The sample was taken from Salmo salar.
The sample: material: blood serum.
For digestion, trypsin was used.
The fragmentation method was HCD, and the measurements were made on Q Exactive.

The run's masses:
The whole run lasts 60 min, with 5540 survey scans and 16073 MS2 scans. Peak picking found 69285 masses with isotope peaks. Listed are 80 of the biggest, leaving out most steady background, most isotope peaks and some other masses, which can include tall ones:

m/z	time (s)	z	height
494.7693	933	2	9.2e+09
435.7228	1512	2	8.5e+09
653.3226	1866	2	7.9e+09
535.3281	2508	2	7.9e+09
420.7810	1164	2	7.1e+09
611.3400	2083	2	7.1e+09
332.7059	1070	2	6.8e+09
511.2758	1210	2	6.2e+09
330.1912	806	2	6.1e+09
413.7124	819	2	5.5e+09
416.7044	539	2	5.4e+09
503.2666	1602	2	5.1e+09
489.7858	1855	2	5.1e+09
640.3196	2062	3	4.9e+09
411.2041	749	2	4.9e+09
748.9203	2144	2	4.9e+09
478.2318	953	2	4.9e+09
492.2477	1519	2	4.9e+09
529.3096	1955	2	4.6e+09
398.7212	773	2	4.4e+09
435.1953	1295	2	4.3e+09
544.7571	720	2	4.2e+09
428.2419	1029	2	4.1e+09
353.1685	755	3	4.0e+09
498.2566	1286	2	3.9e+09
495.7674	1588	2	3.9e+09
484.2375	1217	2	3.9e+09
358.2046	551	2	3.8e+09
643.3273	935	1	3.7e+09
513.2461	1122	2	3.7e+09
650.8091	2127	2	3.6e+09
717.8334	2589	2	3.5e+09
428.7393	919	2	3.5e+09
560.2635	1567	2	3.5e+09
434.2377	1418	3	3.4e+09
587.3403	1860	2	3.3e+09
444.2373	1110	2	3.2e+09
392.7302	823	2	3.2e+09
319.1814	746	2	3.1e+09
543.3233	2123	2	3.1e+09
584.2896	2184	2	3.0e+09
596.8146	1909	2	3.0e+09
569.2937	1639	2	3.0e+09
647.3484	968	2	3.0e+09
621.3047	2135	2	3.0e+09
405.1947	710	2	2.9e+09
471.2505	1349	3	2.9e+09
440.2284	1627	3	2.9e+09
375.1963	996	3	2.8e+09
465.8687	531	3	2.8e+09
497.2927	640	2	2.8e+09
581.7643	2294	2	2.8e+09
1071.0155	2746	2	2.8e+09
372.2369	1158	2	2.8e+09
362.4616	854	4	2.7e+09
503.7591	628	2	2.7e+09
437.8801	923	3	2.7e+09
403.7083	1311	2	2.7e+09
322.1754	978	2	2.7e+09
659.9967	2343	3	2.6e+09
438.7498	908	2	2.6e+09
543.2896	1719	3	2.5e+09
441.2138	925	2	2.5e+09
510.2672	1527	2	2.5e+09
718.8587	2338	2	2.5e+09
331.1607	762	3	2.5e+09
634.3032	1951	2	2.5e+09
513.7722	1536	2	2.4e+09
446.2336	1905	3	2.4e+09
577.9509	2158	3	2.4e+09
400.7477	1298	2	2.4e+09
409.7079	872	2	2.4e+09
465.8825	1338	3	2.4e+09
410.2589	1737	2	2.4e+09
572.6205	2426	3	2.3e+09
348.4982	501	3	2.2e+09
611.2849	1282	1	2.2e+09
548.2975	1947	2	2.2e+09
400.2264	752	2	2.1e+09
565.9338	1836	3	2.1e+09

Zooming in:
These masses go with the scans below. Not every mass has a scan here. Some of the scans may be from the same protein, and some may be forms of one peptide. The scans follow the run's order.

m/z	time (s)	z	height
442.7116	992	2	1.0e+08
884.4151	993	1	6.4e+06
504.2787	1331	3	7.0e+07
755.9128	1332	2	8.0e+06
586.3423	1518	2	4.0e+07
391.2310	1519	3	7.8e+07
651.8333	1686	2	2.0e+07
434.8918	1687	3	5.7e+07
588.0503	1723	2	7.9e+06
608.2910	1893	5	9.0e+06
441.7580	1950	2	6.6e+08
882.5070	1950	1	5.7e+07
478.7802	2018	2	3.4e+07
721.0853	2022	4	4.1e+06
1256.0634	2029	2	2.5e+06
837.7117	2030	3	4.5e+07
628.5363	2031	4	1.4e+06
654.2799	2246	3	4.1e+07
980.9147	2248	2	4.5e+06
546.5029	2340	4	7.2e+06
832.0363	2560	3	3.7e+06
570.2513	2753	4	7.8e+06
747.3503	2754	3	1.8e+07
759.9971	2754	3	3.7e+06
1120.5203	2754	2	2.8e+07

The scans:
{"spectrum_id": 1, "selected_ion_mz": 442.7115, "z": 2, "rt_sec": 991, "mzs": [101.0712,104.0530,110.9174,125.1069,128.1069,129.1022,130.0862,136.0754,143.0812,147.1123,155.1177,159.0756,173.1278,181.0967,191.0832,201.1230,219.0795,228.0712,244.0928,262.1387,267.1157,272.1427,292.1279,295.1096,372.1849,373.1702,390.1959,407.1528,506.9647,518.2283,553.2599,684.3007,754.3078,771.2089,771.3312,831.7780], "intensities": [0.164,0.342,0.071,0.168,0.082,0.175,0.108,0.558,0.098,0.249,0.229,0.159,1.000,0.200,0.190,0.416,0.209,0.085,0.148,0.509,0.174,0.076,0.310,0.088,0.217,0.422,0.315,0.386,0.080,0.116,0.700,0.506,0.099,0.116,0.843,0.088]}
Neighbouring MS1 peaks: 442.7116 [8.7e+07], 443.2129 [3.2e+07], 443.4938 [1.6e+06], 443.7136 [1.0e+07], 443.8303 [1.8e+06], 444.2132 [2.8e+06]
Proposed peptides:
1. LSMYQDK - 99%
Source protein: Uncharacterized protein isoform X1 (LOC106605344, A0A1S3RWS0)
Marked peaks: {"147.1123": "y1", "262.1387": "y2", "390.1959": "y3", "553.2599": "y4", "684.3007": "y5", "771.3312": "y6", "201.1230": "b2", "129.1022": "y1-18", "130.0862": "y1-17", "372.1849": "y3-18", "373.1702": "y3-17", "754.3078": "y6-17", "173.1278": "a2", "191.0832": "int. SM-28", "219.0795": "int. SM", "244.0928": "int. QD", "267.1157": "int. MY-28", "292.1279": "int. YQ", "295.1096": "int. MY", "407.1528": "int. YQD", "101.0712": "Q immonium", "104.0530": "M immonium", "136.0754": "Y immonium"}

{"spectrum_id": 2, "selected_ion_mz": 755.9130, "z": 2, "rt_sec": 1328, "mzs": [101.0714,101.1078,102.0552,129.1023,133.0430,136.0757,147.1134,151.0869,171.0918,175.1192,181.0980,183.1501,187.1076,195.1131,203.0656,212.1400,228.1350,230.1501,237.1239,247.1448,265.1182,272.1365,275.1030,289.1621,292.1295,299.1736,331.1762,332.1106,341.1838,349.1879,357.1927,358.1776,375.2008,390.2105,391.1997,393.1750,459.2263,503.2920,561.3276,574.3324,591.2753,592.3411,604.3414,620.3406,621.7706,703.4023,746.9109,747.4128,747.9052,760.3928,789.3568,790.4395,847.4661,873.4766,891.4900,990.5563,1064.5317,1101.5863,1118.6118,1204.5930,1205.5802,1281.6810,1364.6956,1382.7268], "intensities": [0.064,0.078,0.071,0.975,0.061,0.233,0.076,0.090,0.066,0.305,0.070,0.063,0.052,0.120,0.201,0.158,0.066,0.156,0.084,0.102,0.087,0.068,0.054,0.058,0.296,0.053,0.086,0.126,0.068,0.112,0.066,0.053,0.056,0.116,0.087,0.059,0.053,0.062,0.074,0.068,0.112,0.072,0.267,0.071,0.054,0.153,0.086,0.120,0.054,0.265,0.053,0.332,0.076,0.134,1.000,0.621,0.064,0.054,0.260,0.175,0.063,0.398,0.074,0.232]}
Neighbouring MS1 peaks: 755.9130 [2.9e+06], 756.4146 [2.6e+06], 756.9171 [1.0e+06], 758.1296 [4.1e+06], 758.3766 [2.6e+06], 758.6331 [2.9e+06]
Proposed peptides:
1. KTYQVTSVTITNR - 99%
Source protein: Uncharacterized protein isoform X1 (LOC106605344, A0A1S3RWS0)
Marked peaks: {"175.1192": "y1", "289.1621": "y2", "390.2105": "y3", "503.2920": "y4", "604.3414": "y5", "790.4395": "y7", "891.4900": "y8", "990.5563": "y9", "1118.6118": "y10", "1281.6810": "y11", "1382.7268": "y12", "230.1501": "b2", "620.3406": "b5", "272.1365": "y2-17", "873.4766": "y8-18", "1101.5863": "y10-17", "212.1400": "b2-18", "375.2008": "b3-18", "101.1078": "a1", "592.3411": "a5", "746.9109": "precursor-18^2", "187.1076": "int. SV", "228.1350": "int. QV", "237.1239": "int. TY-28", "265.1182": "int. TY", "292.1295": "int. YQ", "391.1997": "int. YQV", "393.1750": "int. TYQ", "101.0714": "Q immonium", "136.0757": "Y immonium", "747.4128": "precursor-18^2 isotope"}

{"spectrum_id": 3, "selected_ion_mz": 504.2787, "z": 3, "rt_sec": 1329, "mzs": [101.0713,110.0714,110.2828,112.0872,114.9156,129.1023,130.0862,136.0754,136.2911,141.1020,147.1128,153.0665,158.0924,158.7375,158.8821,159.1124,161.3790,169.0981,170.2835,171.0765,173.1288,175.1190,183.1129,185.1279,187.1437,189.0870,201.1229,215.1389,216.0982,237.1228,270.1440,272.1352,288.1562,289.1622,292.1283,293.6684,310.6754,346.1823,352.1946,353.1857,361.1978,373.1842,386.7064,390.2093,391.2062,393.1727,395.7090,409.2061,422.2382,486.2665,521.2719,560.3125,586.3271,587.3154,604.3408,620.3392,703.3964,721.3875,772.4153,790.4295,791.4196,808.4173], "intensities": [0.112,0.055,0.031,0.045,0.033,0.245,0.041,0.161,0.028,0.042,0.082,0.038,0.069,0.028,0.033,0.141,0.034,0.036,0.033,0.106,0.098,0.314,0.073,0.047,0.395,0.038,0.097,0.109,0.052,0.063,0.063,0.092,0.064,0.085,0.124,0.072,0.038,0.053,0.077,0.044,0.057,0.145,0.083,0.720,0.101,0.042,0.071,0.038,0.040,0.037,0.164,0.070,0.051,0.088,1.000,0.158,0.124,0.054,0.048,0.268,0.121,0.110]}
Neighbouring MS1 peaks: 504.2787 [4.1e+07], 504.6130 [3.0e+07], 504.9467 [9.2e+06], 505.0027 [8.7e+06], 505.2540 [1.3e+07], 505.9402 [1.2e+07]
Same neutral mass as scan 2, at another charge and at about the same time. Shared peaks include scan 2's b5, y1, y2, y3 and y5.
Proposed peptides:
1. KTYQVTSVTITNR - 99%
Source protein: Uncharacterized protein isoform X1 (LOC106605344, A0A1S3RWS0)
Marked peaks: {"175.1190": "y1", "289.1622": "y2", "390.2093": "y3", "604.3408": "y5", "521.2719": "b4", "620.3392": "b5", "310.6754": "b5^2", "721.3875": "b6", "361.1978": "b6^2", "808.4173": "b7", "158.0924": "y1-17", "272.1352": "y2-17", "373.1842": "y3-17", "486.2665": "y4-17", "586.3271": "y5-18", "587.3154": "y5-17", "293.6684": "y5-18^2", "352.1946": "b6-18^2", "395.7090": "b7-18^2", "171.0765": "int. TS-18", "173.1288": "int. VT-28", "183.1129": "int. VT-18", "187.1437": "int. TI-28", "189.0870": "int. TS", "201.1229": "int. VT", "215.1389": "int. TI", "216.0982": "int. TN", "270.1440": "int. VTS-18", "288.1562": "int. VTS", "292.1283": "int. YQ", "101.0713": "Q immonium", "112.0872": "R-17 immonium", "136.0754": "Y immonium"}

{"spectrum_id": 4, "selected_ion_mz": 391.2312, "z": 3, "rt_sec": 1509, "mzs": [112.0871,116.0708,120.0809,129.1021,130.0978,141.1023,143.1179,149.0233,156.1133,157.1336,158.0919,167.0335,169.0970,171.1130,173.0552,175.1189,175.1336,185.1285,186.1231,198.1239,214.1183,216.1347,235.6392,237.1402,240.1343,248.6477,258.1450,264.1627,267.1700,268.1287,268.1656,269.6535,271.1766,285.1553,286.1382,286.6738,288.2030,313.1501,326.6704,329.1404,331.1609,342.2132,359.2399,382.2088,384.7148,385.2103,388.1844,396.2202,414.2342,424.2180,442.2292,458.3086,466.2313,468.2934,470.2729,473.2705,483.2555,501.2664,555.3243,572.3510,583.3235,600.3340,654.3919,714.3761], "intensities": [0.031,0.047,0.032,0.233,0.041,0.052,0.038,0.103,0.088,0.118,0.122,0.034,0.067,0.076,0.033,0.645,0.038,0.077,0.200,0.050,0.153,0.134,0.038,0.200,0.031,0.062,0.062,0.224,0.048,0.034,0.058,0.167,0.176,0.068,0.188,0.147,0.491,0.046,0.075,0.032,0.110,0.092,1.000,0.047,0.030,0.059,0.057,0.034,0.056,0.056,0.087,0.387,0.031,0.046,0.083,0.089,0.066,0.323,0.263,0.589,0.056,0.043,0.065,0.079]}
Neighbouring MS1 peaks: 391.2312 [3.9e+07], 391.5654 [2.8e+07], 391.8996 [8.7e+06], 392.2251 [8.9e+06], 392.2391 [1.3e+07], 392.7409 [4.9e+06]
Proposed peptides:
1. SKDGLVNVALR - 99%
Source protein: Uncharacterized protein isoform X1 (LOC106605344, A0A1S3RWS0)
Marked peaks: {"175.1189": "y1", "288.2030": "y2", "359.2399": "y3", "458.3086": "y4", "572.3510": "y5", "216.1347": "b2", "331.1609": "b3", "388.1844": "b4", "501.2664": "b5", "600.3340": "b6", "714.3761": "b7", "158.0919": "y1-17", "271.1766": "y2-17", "342.2132": "y3-17", "555.3243": "y5-17", "654.3919": "y6-17", "198.1239": "b2-18", "313.1501": "b3-18", "483.2555": "b5-18", "473.2705": "a5", "143.1179": "int. GL-28", "157.1336": "int. AL-28", "171.1130": "int. GL", "173.0552": "int. DG", "185.1285": "int. AL", "186.1231": "int. VN-28", "214.1183": "int. VN", "285.1553": "int. NVA", "286.1382": "int. DGL", "385.2103": "int. DGLV", "414.2342": "int. KDGL", "112.0871": "R-17 immonium"}

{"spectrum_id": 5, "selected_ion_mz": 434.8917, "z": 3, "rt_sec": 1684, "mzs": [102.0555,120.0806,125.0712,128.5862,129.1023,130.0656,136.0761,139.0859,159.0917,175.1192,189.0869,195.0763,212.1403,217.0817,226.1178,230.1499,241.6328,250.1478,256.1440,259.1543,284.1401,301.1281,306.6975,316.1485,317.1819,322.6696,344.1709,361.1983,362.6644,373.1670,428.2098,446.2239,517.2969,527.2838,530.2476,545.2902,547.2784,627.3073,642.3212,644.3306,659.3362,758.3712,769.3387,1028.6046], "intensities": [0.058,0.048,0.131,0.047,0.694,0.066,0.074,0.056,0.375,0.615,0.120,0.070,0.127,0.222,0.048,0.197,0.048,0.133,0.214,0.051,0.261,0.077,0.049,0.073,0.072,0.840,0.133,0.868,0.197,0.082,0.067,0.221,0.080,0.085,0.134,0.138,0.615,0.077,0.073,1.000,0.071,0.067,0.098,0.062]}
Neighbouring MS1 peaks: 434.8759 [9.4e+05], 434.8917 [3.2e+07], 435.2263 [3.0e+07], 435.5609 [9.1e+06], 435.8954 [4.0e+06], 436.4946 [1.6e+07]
Proposed peptides:
1. TKSEVNPWWR - 98%
Source protein: Uncharacterized protein isoform X1 (LOC106605344, A0A1S3RWS0)
Marked peaks: {"175.1192": "y1", "361.1983": "y2", "547.2784": "y3", "644.3306": "y4", "322.6696": "y4^2", "758.3712": "y5", "230.1499": "b2", "317.1819": "b3", "446.2239": "b4", "545.2902": "b5", "659.3362": "b6", "344.1709": "y2-17", "530.2476": "y3-17", "627.3073": "y4-17", "212.1403": "b2-18", "428.2098": "b4-18", "527.2838": "b5-18", "517.2969": "a5", "189.0869": "int. SE-28", "217.0817": "int. SE", "256.1440": "int. PW-28", "284.1401": "int. PW", "316.1485": "int. SEV", "373.1670": "int. WW", "102.0555": "E immonium"}

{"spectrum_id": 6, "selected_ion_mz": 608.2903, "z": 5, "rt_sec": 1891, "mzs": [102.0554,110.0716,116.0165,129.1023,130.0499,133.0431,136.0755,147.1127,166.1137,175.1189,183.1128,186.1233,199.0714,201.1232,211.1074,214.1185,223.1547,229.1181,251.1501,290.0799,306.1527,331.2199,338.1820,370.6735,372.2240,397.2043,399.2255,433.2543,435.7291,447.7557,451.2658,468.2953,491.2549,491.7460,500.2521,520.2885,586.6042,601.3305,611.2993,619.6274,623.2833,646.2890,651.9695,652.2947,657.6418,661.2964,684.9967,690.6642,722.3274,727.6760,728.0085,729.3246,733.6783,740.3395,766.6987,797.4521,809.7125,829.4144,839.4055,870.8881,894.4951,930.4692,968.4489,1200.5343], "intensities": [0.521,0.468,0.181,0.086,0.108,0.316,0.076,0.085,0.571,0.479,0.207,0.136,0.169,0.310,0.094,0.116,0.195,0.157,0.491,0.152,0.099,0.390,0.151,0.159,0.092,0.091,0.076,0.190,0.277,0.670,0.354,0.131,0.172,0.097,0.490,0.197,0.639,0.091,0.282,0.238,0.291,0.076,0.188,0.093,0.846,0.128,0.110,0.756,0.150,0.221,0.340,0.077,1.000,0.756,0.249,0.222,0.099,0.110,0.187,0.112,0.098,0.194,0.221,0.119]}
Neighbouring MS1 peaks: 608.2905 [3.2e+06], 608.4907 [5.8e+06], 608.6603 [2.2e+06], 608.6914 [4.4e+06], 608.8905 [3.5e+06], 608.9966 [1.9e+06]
Proposed peptides:
1. HLSLC[Carbamidomethyl]EVEVNVGSRPDMDEHLSSDRR - 99%
Source protein: Uncharacterized protein isoform X1 (LOC106605344, A0A1S3RWS0)
Marked peaks: {"175.1189": "y1", "331.2199": "y2", "166.1137": "y2^2", "435.7291": "y7^2", "500.2521": "y8^2", "623.2833": "y10^2", "729.3246": "y12^2", "586.6042": "y15^3", "619.6274": "y16^3", "657.6418": "y17^3", "690.6642": "y18^3", "733.6783": "y19^3", "766.6987": "y20^3", "809.7125": "y21^3", "251.1501": "b2", "338.1820": "b3", "451.2658": "b4", "611.2993": "b5", "306.1527": "b5^2", "740.3395": "b6", "370.6735": "b6^2", "839.4055": "b7", "968.4489": "b8", "870.8881": "y15-17^2", "433.2543": "b4-18", "722.3274": "b6-18", "223.1547": "a2", "183.1128": "int. LS-18", "186.1233": "int. VN-28", "201.1232": "int. LS", "211.1074": "int. EV-18", "214.1185": "int. VN", "229.1181": "int. EV", "290.0799": "int. C[Carbamidomethyl]E", "102.0554": "E immonium", "110.0716": "H immonium", "133.0431": "C(cam) immonium"}
Probable co-eluting peptide: DERPFIATPPVSAAPQK, 3+, precursor 608.66. Ions: y1 147.1127, y3 372.2240, y6 601.3305, y8 797.4521, b7 829.4144, b8 930.4692

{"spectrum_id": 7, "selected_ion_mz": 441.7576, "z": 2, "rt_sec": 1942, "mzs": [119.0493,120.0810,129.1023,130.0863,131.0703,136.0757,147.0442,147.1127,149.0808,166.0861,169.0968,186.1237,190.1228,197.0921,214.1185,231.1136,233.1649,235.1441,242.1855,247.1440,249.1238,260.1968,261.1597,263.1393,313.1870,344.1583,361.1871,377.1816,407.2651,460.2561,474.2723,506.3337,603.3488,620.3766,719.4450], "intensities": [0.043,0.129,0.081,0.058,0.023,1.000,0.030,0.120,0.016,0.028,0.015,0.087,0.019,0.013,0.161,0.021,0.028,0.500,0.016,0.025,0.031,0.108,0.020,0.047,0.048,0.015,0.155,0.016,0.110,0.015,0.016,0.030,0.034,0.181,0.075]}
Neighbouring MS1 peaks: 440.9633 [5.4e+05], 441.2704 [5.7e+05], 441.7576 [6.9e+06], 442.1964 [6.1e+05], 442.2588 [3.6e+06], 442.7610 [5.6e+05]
Proposed peptides:
1. YVNVFLK - 99%
Source protein: Uncharacterized protein isoform X1 (LOC106605344, A0A1S3RWS0)
Marked peaks: {"147.1127": "y1", "260.1968": "y2", "407.2651": "y3", "506.3337": "y4", "620.3766": "y5", "719.4450": "y6", "263.1393": "b2", "377.1816": "b3", "129.1023": "y1-18", "130.0863": "y1-17", "242.1855": "y2-18", "603.3488": "y5-17", "235.1441": "a2", "186.1237": "int. VN-28", "214.1185": "int. VN", "233.1649": "int. FL-28", "247.1440": "int. VF", "261.1597": "int. FL", "313.1870": "int. VNV", "361.1871": "int. NVF", "460.2561": "int. VNVF", "474.2723": "int. NVFL", "120.0810": "F immonium", "136.0757": "Y immonium"}

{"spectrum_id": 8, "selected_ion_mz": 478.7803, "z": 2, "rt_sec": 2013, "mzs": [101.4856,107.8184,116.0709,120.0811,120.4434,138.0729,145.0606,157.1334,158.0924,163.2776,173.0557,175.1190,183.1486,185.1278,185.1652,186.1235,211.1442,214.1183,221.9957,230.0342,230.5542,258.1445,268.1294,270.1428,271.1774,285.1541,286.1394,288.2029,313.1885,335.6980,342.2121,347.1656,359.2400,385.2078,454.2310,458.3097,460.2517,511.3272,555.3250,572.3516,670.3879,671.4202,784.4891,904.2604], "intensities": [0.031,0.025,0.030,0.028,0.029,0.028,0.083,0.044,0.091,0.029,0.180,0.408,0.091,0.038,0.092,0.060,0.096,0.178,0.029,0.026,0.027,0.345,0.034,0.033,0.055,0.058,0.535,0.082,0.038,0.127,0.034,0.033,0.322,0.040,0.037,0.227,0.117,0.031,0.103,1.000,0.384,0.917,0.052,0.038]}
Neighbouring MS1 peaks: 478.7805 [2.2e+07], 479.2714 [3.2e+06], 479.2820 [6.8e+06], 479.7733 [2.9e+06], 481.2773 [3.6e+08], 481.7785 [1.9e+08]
Relative to scan 4, the neutral mass is about 215.13 Da lighter. Recurring here: scan 4's y1, y2, y3, y4 and y5. Shifted by that mass: that scan's b4 to 173.0557 (b2 here), b5 to 286.1394 (b3 here), b6 to 385.2078 (b4 here).
Proposed peptides:
1. DGLVNVALR - 99%
Source protein: Uncharacterized protein isoform X1 (LOC106605344, A0A1S3RWS0)
Marked peaks: {"175.1190": "y1", "288.2029": "y2", "359.2400": "y3", "458.3097": "y4", "572.3516": "y5", "671.4202": "y6", "173.0557": "b2", "286.1394": "b3", "385.2078": "b4", "158.0924": "y1-17", "271.1774": "y2-17", "342.2121": "y3-17", "555.3250": "y5-17", "268.1294": "b3-18", "145.0606": "a2", "258.1445": "a3", "157.1334": "int. AL-28", "185.1278": "int. AL", "186.1235": "int. VN-28", "214.1183": "int. VN", "285.1541": "int. NVA", "313.1885": "int. VNV"}

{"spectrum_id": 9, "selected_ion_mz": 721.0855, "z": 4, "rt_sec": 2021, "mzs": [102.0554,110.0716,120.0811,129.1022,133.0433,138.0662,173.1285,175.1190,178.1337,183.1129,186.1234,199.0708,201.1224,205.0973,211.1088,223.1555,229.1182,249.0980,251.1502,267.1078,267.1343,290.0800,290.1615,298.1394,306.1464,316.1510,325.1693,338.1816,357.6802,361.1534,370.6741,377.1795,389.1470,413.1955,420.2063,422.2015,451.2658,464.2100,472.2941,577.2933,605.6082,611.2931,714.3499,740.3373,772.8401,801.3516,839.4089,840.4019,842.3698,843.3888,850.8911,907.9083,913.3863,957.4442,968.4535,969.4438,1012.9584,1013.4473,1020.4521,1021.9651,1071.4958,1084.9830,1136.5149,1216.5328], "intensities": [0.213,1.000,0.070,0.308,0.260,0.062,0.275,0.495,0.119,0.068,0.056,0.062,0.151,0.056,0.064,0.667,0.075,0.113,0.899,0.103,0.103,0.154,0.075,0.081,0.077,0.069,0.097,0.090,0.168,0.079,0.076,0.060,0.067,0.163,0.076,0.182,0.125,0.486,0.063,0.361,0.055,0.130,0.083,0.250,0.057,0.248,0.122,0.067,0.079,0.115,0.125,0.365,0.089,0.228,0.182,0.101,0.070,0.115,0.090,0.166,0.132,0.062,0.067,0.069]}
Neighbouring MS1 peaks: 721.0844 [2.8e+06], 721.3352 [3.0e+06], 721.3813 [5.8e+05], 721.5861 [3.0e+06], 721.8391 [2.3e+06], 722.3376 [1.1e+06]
Relative to scan 6, this peptide measures about 156.10 Da lighter. Shared peaks include that scan's b3, b4, b5, b6, b6^2, b7, b8 and y1. Shifted by that mass, divided by the ion's charge: that scan's y7^2 to 357.6802 (y6^2 here), y8^2 to 422.2015 (y7^2 here), y17^3 to 605.6082 (y16^3 here).
Proposed peptides:
1. HLSLC[Carbamidomethyl]EVEVNVGSRPDMDEHLSSDR - 99%
Source protein: Uncharacterized protein isoform X1 (LOC106605344, A0A1S3RWS0)
Marked peaks: {"175.1190": "y1", "377.1795": "y3", "464.2100": "y4", "577.2933": "y5", "714.3499": "y6", "357.6802": "y6^2", "843.3888": "y7", "422.2015": "y7^2", "772.8401": "y13^2", "801.3516": "y14^2", "850.8911": "y15^2", "907.9083": "y16^2", "605.6082": "y16^3", "957.4442": "y17^2", "1021.9651": "y18^2", "1071.4958": "y19^2", "251.1502": "b2", "338.1816": "b3", "451.2658": "b4", "611.2931": "b5", "740.3373": "b6", "370.6741": "b6^2", "839.4089": "b7", "420.2063": "b7^2", "968.4535": "b8", "413.1955": "y7-18^2", "842.3698": "y15-17^2", "1012.9584": "y18-18^2", "1013.4473": "y18-17^2", "223.1555": "a2", "173.1285": "int. LS-28", "183.1129": "int. LS-18", "201.1224": "int. LS", "211.1088": "int. EV-18", "229.1182": "int. EV", "249.0980": "int. EH-18", "267.1078": "int. EH", "290.0800": "int. C[Carbamidomethyl]E", "361.1534": "int. SLC[Carbamidomethyl]", "389.1470": "int. C[Carbamidomethyl]EV", "102.0554": "E immonium", "110.0716": "H immonium", "133.0433": "C(cam) immonium"}

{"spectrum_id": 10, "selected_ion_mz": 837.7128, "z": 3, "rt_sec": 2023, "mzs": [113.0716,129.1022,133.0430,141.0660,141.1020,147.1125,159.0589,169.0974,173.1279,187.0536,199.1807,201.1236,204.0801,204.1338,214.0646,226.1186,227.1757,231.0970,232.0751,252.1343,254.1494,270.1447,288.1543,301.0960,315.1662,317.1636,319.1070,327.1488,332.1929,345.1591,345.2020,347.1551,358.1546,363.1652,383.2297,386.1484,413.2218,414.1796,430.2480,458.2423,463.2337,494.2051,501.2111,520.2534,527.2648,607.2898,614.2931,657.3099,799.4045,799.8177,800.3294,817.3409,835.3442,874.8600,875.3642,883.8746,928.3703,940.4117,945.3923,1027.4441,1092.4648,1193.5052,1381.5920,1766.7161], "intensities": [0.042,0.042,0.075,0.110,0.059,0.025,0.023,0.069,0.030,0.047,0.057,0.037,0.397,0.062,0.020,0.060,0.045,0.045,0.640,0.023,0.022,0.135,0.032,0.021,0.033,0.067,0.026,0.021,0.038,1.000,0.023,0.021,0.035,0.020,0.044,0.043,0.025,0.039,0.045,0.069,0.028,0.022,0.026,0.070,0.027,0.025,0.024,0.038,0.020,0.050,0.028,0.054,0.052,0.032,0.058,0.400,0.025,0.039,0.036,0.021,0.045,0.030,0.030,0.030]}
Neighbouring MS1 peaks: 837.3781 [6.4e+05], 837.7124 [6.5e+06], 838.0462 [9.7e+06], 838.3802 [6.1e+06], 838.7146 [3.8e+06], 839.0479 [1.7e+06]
Proposed peptides:
1. C[Carbamidomethyl]ALISSIPAGC[Carbamidomethyl]STTFQC[Carbamidomethyl]HGMQGK - 99%
Source protein: Uncharacterized protein isoform X1 (LOC106605344, A0A1S3RWS0)
Marked peaks: {"147.1125": "y1", "204.1338": "y2", "332.1929": "y3", "463.2337": "y4", "520.2534": "y5", "657.3099": "y6", "817.3409": "y7", "945.3923": "y8", "1092.4648": "y9", "1193.5052": "y10", "1381.5920": "y12", "799.8177": "y14^2", "835.3442": "y15^2", "1766.7161": "y16", "883.8746": "y16^2", "940.4117": "y17^2", "1027.4441": "y19^2", "232.0751": "b2", "345.1591": "b3", "458.2423": "b4", "129.1022": "y1-18", "315.1662": "y3-17", "928.3703": "y8-17", "874.8600": "y16-18^2", "875.3642": "y16-17^2", "214.0646": "b2-18", "327.1488": "b3-18", "527.2648": "b5-18", "614.2931": "b6-18", "133.0430": "a1", "204.0801": "a2", "317.1636": "a3", "430.2480": "a4", "141.1020": "int. PA-28", "169.0974": "int. PA", "173.1279": "int. IS-28", "199.1807": "int. LI-28", "201.1236": "int. IS", "226.1186": "int. PAG", "227.1757": "int. LI", "270.1447": "int. ISS-18", "288.1543": "int. ISS", "386.1484": "int. PAGC[Carbamidomethyl]"}

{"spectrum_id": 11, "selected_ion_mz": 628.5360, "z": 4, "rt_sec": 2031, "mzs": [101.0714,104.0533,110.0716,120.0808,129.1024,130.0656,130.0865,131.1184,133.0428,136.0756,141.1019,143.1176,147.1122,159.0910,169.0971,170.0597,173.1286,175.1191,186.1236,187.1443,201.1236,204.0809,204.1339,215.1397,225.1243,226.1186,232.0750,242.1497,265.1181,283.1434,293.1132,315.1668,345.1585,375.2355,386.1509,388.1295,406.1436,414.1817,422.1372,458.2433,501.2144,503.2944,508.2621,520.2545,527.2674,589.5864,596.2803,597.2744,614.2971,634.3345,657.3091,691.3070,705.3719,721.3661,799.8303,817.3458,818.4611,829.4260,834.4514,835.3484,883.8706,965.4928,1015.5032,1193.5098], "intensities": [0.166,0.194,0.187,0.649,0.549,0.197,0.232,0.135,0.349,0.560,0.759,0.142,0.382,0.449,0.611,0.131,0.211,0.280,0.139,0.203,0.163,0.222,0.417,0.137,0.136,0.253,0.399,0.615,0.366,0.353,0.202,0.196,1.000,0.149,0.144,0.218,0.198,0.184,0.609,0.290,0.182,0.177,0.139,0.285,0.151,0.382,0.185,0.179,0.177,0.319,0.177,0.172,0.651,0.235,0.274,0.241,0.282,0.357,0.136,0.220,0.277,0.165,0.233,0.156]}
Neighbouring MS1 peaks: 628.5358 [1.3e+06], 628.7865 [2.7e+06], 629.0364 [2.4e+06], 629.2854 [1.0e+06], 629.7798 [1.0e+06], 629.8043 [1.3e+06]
Same neutral mass as scan 10, at another charge and at about the same time. Recurring here: scan 10's y2, y5, y6, y7, y10, y14^2, y15^2 and y16^2.
Proposed peptides:
1. C[Carbamidomethyl]ALISSIPAGC[Carbamidomethyl]STTFQC[Carbamidomethyl]HGMQGK - 99%
Source protein: Uncharacterized protein isoform X1 (LOC106605344, A0A1S3RWS0)
Marked peaks: {"147.1122": "y1", "204.1339": "y2", "520.2545": "y5", "657.3091": "y6", "817.3458": "y7", "1193.5098": "y10", "691.3070": "y12^2", "799.8303": "y14^2", "835.3484": "y15^2", "883.8706": "y16^2", "589.5864": "y16^3", "232.0750": "b2", "345.1585": "b3", "458.2433": "b4", "129.1024": "y1-18", "130.0865": "y1-17", "186.1236": "y2-18", "315.1668": "y3-17", "527.2674": "b5-18", "614.2971": "b6-18", "133.0428": "a1", "204.0809": "a2", "226.1186": "int. PAG", "386.1509": "int. PAGC[Carbamidomethyl]", "101.0714": "Q immonium", "104.0533": "M immonium", "110.0716": "H immonium", "120.0808": "F immonium"}

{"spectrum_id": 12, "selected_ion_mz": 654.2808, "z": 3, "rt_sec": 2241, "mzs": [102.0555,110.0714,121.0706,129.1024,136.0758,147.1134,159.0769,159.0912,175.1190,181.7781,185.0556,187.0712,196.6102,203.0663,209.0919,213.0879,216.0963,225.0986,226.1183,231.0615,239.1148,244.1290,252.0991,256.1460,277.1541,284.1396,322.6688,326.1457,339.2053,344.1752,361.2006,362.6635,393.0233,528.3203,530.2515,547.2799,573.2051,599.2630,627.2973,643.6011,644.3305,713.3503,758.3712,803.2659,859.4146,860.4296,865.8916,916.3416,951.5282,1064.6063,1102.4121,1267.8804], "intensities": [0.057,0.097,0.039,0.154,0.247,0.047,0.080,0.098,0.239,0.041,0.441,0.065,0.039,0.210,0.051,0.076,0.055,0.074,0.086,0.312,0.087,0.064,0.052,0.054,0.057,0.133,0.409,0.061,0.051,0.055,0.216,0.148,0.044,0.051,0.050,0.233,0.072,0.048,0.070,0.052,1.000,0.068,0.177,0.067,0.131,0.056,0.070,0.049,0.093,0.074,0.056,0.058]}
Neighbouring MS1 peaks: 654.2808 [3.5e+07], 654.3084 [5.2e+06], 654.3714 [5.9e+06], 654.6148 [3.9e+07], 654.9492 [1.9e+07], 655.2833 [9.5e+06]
Proposed peptides:
1. DDSC[Carbamidomethyl]SHTLGETNPWWR - 99%
Source protein: Uncharacterized protein isoform X1 (LOC106605344, A0A1S3RWS0)
Marked peaks: {"175.1190": "y1", "361.2006": "y2", "547.2799": "y3", "644.3305": "y4", "322.6688": "y4^2", "758.3712": "y5", "859.4146": "y6", "865.8916": "y14^2", "231.0615": "b2", "803.2659": "b7", "916.3416": "b8", "1102.4121": "b10", "344.1752": "y2-17", "530.2515": "y3-17", "627.2973": "y4-17", "203.0663": "a2", "159.0769": "int. GE-28", "187.0712": "int. GE", "216.0963": "int. TN", "225.0986": "int. SH", "239.1148": "int. HT", "256.1460": "int. PW-28", "284.1396": "int. PW", "326.1457": "int. SHT", "102.0555": "E immonium", "110.0714": "H immonium", "159.0912": "W immonium"}

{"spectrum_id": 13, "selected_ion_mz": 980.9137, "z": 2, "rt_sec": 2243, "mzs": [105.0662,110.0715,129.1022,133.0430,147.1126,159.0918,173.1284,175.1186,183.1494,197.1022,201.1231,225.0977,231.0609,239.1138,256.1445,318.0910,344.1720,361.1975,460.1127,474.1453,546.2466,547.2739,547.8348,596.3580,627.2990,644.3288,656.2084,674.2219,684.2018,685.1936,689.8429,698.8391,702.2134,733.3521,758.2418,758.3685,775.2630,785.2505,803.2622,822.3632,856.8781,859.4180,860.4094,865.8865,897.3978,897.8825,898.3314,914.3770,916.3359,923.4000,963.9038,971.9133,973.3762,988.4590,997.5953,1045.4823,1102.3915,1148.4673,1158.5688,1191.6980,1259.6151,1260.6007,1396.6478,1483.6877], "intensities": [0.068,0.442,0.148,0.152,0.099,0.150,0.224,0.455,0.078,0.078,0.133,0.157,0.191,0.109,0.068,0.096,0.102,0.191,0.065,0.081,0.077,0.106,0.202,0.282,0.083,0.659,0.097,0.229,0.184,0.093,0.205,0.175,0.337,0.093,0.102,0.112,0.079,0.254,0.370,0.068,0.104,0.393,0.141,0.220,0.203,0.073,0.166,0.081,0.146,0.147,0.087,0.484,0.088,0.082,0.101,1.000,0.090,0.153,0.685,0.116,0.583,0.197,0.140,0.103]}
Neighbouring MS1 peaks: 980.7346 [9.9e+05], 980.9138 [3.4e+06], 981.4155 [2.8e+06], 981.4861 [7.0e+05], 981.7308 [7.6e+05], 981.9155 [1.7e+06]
Same neutral mass as scan 12, in a different charge state and at about the same time. Shared peaks include scan 12's b8, y1, y2, y3, y4, y5, y6 and y14^2.
Proposed peptides:
1. DDSC[Carbamidomethyl]SHTLGETNPWWR - 99%
Source protein: Uncharacterized protein isoform X1 (LOC106605344, A0A1S3RWS0)
Marked peaks: {"175.1186": "y1", "361.1975": "y2", "547.2739": "y3", "644.3288": "y4", "758.3685": "y5", "859.4180": "y6", "988.4590": "y7", "1045.4823": "y8", "1158.5688": "y9", "1259.6151": "y10", "698.8391": "y11^2", "1483.6877": "y12", "822.3632": "y13^2", "865.8865": "y14^2", "923.4000": "y15^2", "231.0609": "b2", "318.0910": "b3", "702.2134": "b6", "803.2622": "b7", "916.3359": "b8", "973.3762": "b9", "344.1720": "y2-17", "627.2990": "y4-17", "689.8429": "y11-18^2", "733.3521": "y12-18^2", "856.8781": "y14-18^2", "460.1127": "b4-18", "684.2018": "b6-18", "785.2505": "b7-18", "898.3314": "b8-18", "674.2219": "a6", "775.2630": "a7", "971.9133": "precursor-18^2", "197.1022": "int. SH-28", "225.0977": "int. SH", "239.1138": "int. HT", "110.0715": "H immonium", "133.0430": "C(cam) immonium", "159.0918": "W immonium"}

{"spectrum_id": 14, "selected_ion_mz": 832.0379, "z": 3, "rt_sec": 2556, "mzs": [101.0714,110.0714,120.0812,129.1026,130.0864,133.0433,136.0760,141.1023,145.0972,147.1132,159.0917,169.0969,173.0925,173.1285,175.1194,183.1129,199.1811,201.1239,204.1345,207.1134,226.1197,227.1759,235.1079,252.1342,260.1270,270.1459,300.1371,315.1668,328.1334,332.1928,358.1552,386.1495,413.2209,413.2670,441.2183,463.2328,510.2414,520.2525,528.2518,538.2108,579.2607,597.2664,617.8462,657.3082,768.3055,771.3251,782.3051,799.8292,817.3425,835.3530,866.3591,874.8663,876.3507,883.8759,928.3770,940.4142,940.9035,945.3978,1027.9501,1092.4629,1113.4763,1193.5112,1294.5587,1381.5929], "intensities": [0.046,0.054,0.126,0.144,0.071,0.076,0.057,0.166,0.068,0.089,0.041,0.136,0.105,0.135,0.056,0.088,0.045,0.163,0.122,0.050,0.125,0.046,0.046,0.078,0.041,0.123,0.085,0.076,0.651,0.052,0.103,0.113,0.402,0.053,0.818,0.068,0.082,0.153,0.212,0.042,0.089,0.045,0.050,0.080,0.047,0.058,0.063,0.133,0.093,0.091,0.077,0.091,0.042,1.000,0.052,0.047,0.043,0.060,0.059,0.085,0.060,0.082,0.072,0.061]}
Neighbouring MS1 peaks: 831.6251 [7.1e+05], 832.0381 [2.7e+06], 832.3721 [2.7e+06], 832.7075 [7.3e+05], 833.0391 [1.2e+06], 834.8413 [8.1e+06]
Compared with scan 11, the neutral mass is about 17.02 Da lighter. The peaks in common include that scan's y2, y5, y6, y7, y10, y14^2, y15^2 and y16^2. Moved by the same mass: scan 11's b3 to 328.1334, b4 to 441.2183.
Proposed peptides:
1. C[Pyro-carbamidomethyl]ALISSIPAGC[Carbamidomethyl]STTFQC[Carbamidomethyl]HGMQGK - 70%
Source protein: Uncharacterized protein isoform X1 (LOC106605344, A0A1S3RWS0), if the peptide is right
Marked peaks: {"147.1132": "y1", "204.1345": "y2", "332.1928": "y3", "463.2328": "y4", "520.2525": "y5", "657.3082": "y6", "817.3425": "y7", "945.3978": "y8", "1092.4629": "y9", "1193.5112": "y10", "597.2664": "y10^2", "1294.5587": "y11", "1381.5929": "y12", "771.3251": "y13^2", "799.8292": "y14^2", "835.3530": "y15^2", "883.8759": "y16^2", "940.4142": "y17^2", "328.1334": "b3", "441.2183": "b4", "528.2518": "b5", "129.1026": "y1-18", "130.0864": "y1-17", "315.1668": "y3-17", "928.3770": "y8-17", "874.8663": "y16-18^2", "510.2414": "b5-18", "300.1371": "a3", "413.2209": "a4", "141.1023": "int. PA-28", "169.0969": "int. PA", "173.1285": "int. IS-28", "183.1129": "int. IS-18", "199.1811": "int. LI-28", "201.1239": "int. IS", "226.1197": "int. PAG", "227.1759": "int. LI", "386.1495": "int. PAGC[Carbamidomethyl]", "101.0714": "Q immonium", "110.0714": "H immonium", "120.0812": "F immonium", "133.0433": "C(cam) immonium"}

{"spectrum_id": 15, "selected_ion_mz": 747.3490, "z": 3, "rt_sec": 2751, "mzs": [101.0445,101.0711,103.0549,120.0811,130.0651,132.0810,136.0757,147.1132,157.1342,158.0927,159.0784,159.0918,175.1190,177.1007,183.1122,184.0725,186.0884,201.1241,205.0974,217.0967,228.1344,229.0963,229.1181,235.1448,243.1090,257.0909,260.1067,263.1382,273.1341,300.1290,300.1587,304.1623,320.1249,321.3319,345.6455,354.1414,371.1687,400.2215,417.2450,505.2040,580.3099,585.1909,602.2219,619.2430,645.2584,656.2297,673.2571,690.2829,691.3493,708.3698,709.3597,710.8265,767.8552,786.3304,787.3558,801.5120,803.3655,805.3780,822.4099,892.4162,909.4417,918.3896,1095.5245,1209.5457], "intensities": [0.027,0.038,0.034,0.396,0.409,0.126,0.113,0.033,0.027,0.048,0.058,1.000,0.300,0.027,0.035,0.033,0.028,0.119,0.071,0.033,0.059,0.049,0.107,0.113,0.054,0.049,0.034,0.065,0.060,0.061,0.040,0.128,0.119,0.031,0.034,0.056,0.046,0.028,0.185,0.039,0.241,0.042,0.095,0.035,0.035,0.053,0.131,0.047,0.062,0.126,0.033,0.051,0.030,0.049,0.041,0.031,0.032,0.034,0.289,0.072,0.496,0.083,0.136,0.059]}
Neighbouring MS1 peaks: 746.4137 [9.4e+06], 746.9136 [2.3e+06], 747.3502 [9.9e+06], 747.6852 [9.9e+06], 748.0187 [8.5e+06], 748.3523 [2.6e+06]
Proposed peptides:
1. FGDANNAIDLNWSNQYLER - 99%
Source protein: Uncharacterized protein isoform X1 (LOC106605344, A0A1S3RWS0)
Marked peaks: {"175.1190": "y1", "304.1623": "y2", "417.2450": "y3", "580.3099": "y4", "708.3698": "y5", "822.4099": "y6", "909.4417": "y7", "1095.5245": "y8", "1209.5457": "y9", "205.0974": "b2", "320.1249": "b3", "505.2040": "b5", "619.2430": "b6", "690.2829": "b7", "803.3655": "b8", "918.3896": "b9", "158.0927": "y1-17", "400.2215": "y3-17", "691.3493": "y5-17", "805.3780": "y6-17", "892.4162": "y7-17", "710.8265": "y11-17^2", "602.2219": "b6-17", "673.2571": "b7-17", "786.3304": "b8-17", "177.1007": "a2", "186.0884": "int. AN", "201.1241": "int. ID-28", "228.1344": "int. LN", "229.1181": "int. ID", "243.1090": "int. NQ", "300.1290": "int. ANN", "371.1687": "int. ANNA", "101.0711": "Q immonium", "120.0811": "F immonium", "136.0757": "Y immonium", "159.0918": "W immonium"}

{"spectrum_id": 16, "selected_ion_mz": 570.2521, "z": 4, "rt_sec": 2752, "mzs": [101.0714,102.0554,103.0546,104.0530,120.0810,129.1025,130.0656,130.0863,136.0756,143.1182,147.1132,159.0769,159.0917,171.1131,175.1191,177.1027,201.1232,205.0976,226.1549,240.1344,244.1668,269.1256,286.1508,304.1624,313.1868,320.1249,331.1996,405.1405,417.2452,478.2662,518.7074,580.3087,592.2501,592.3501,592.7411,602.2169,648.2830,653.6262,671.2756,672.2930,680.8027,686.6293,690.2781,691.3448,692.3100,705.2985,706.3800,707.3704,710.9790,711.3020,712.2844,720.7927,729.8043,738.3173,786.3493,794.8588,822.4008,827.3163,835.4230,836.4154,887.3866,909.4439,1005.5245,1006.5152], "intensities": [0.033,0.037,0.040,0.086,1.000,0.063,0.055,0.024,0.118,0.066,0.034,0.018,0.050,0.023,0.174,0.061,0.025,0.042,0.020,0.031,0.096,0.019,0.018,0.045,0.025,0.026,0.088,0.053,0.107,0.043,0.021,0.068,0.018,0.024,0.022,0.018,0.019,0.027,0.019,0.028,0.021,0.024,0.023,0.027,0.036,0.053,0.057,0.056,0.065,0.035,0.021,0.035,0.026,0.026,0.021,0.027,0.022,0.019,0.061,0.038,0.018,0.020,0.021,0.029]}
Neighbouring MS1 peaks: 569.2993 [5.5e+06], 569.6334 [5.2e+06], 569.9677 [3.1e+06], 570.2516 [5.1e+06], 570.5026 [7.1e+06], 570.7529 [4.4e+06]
Compared with scan 15, this peptide measures about 37.95 Da heavier. The peaks in common include scan 15's b3, b7, y1, y2, y3, y4, y6 and y7.
Proposed peptides:
1. FGDANNAIDLNWSNQYLER with a potassium ion in place of a proton (+37.956 Da); the site is not settled - 90%
Source protein: Uncharacterized protein isoform X1 (LOC106605344, A0A1S3RWS0)
Marked peaks: {"175.1191": "y1", "304.1624": "y2", "417.2452": "y3", "580.3087": "y4", "822.4008": "y6", "909.4439": "y7", "738.3173": "y11^2", "794.8588": "y12^2", "887.3866": "y14^2", "205.0976": "b2", "320.1249": "b3", "690.2781": "b7", "286.1508": "y2-18", "691.3448": "y5-17", "729.8043": "y11-17^2", "602.2169": "b6-17", "786.3493": "b8-17", "177.1027": "a2", "101.0714": "Q immonium", "102.0554": "E immonium", "120.0810": "F immonium", "136.0756": "Y immonium", "159.0917": "W immonium"}

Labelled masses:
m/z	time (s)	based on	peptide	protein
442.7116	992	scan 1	LSMYQDK	Uncharacterized protein isoform X1 (A0A1S3RWS0)
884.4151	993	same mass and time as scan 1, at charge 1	LSMYQDK	Uncharacterized protein isoform X1 (A0A1S3RWS0)
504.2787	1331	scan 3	KTYQVTSVTITNR	Uncharacterized protein isoform X1 (A0A1S3RWS0)
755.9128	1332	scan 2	KTYQVTSVTITNR	Uncharacterized protein isoform X1 (A0A1S3RWS0)
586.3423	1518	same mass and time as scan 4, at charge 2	SKDGLVNVALR	Uncharacterized protein isoform X1 (A0A1S3RWS0)
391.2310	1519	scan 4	SKDGLVNVALR	Uncharacterized protein isoform X1 (A0A1S3RWS0)
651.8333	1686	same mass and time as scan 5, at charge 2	TKSEVNPWWR	Uncharacterized protein isoform X1 (A0A1S3RWS0)
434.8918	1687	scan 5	TKSEVNPWWR	Uncharacterized protein isoform X1 (A0A1S3RWS0)
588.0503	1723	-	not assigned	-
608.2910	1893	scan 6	HLSLC[Carbamidomethyl]EVEVNVGSRPDMDEHLSSDRR	Uncharacterized protein isoform X1 (A0A1S3RWS0)
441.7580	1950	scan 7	YVNVFLK	Uncharacterized protein isoform X1 (A0A1S3RWS0)
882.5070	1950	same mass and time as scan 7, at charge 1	YVNVFLK	Uncharacterized protein isoform X1 (A0A1S3RWS0)
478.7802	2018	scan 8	DGLVNVALR	Uncharacterized protein isoform X1 (A0A1S3RWS0)
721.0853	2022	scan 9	HLSLC[Carbamidomethyl]EVEVNVGSRPDMDEHLSSDR	Uncharacterized protein isoform X1 (A0A1S3RWS0)
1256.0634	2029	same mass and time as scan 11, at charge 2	C[Carbamidomethyl]ALISSIPAGC[Carbamidomethyl]STTFQC[Carbamidomethyl]HGMQGK	Uncharacterized protein isoform X1 (A0A1S3RWS0)
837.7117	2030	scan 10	C[Carbamidomethyl]ALISSIPAGC[Carbamidomethyl]STTFQC[Carbamidomethyl]HGMQGK	Uncharacterized protein isoform X1 (A0A1S3RWS0)
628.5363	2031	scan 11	C[Carbamidomethyl]ALISSIPAGC[Carbamidomethyl]STTFQC[Carbamidomethyl]HGMQGK	Uncharacterized protein isoform X1 (A0A1S3RWS0)
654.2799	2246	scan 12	DDSC[Carbamidomethyl]SHTLGETNPWWR	Uncharacterized protein isoform X1 (A0A1S3RWS0)
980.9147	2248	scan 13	DDSC[Carbamidomethyl]SHTLGETNPWWR	Uncharacterized protein isoform X1 (A0A1S3RWS0)
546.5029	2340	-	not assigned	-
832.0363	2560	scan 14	C[Pyro-carbamidomethyl]ALISSIPAGC[Carbamidomethyl]STTFQC[Carbamidomethyl]HGMQGK (uncertain)	Uncharacterized protein isoform X1 (A0A1S3RWS0), if the peptide is right
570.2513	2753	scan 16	FGDANNAIDLNWSNQYLER, carrying a potassium ion in place of a proton (+37.956 Da) at an undetermined site	Uncharacterized protein isoform X1 (A0A1S3RWS0)
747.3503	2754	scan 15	FGDANNAIDLNWSNQYLER	Uncharacterized protein isoform X1 (A0A1S3RWS0)
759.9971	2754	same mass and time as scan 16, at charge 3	FGDANNAIDLNWSNQYLER with a potassium ion in place of a proton (+37.956 Da) (unlocalised)	Uncharacterized protein isoform X1 (A0A1S3RWS0)
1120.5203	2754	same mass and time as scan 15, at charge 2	FGDANNAIDLNWSNQYLER	Uncharacterized protein isoform X1 (A0A1S3RWS0)

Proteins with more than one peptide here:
- Scans 1, 2, 3, 4, 5, 6, 7, 8, 9, 10, 11, 12, 13, 15 and 16: 11 peptides of Uncharacterized protein isoform X1 (LOC106605344, A0A1S3RWS0). These scans cover residues 19-29, 57-72, 77-89, 117-146, 214-220, 225-234, 314-339 and 376-394 of its 530 residues. Scan 14 may belong here too.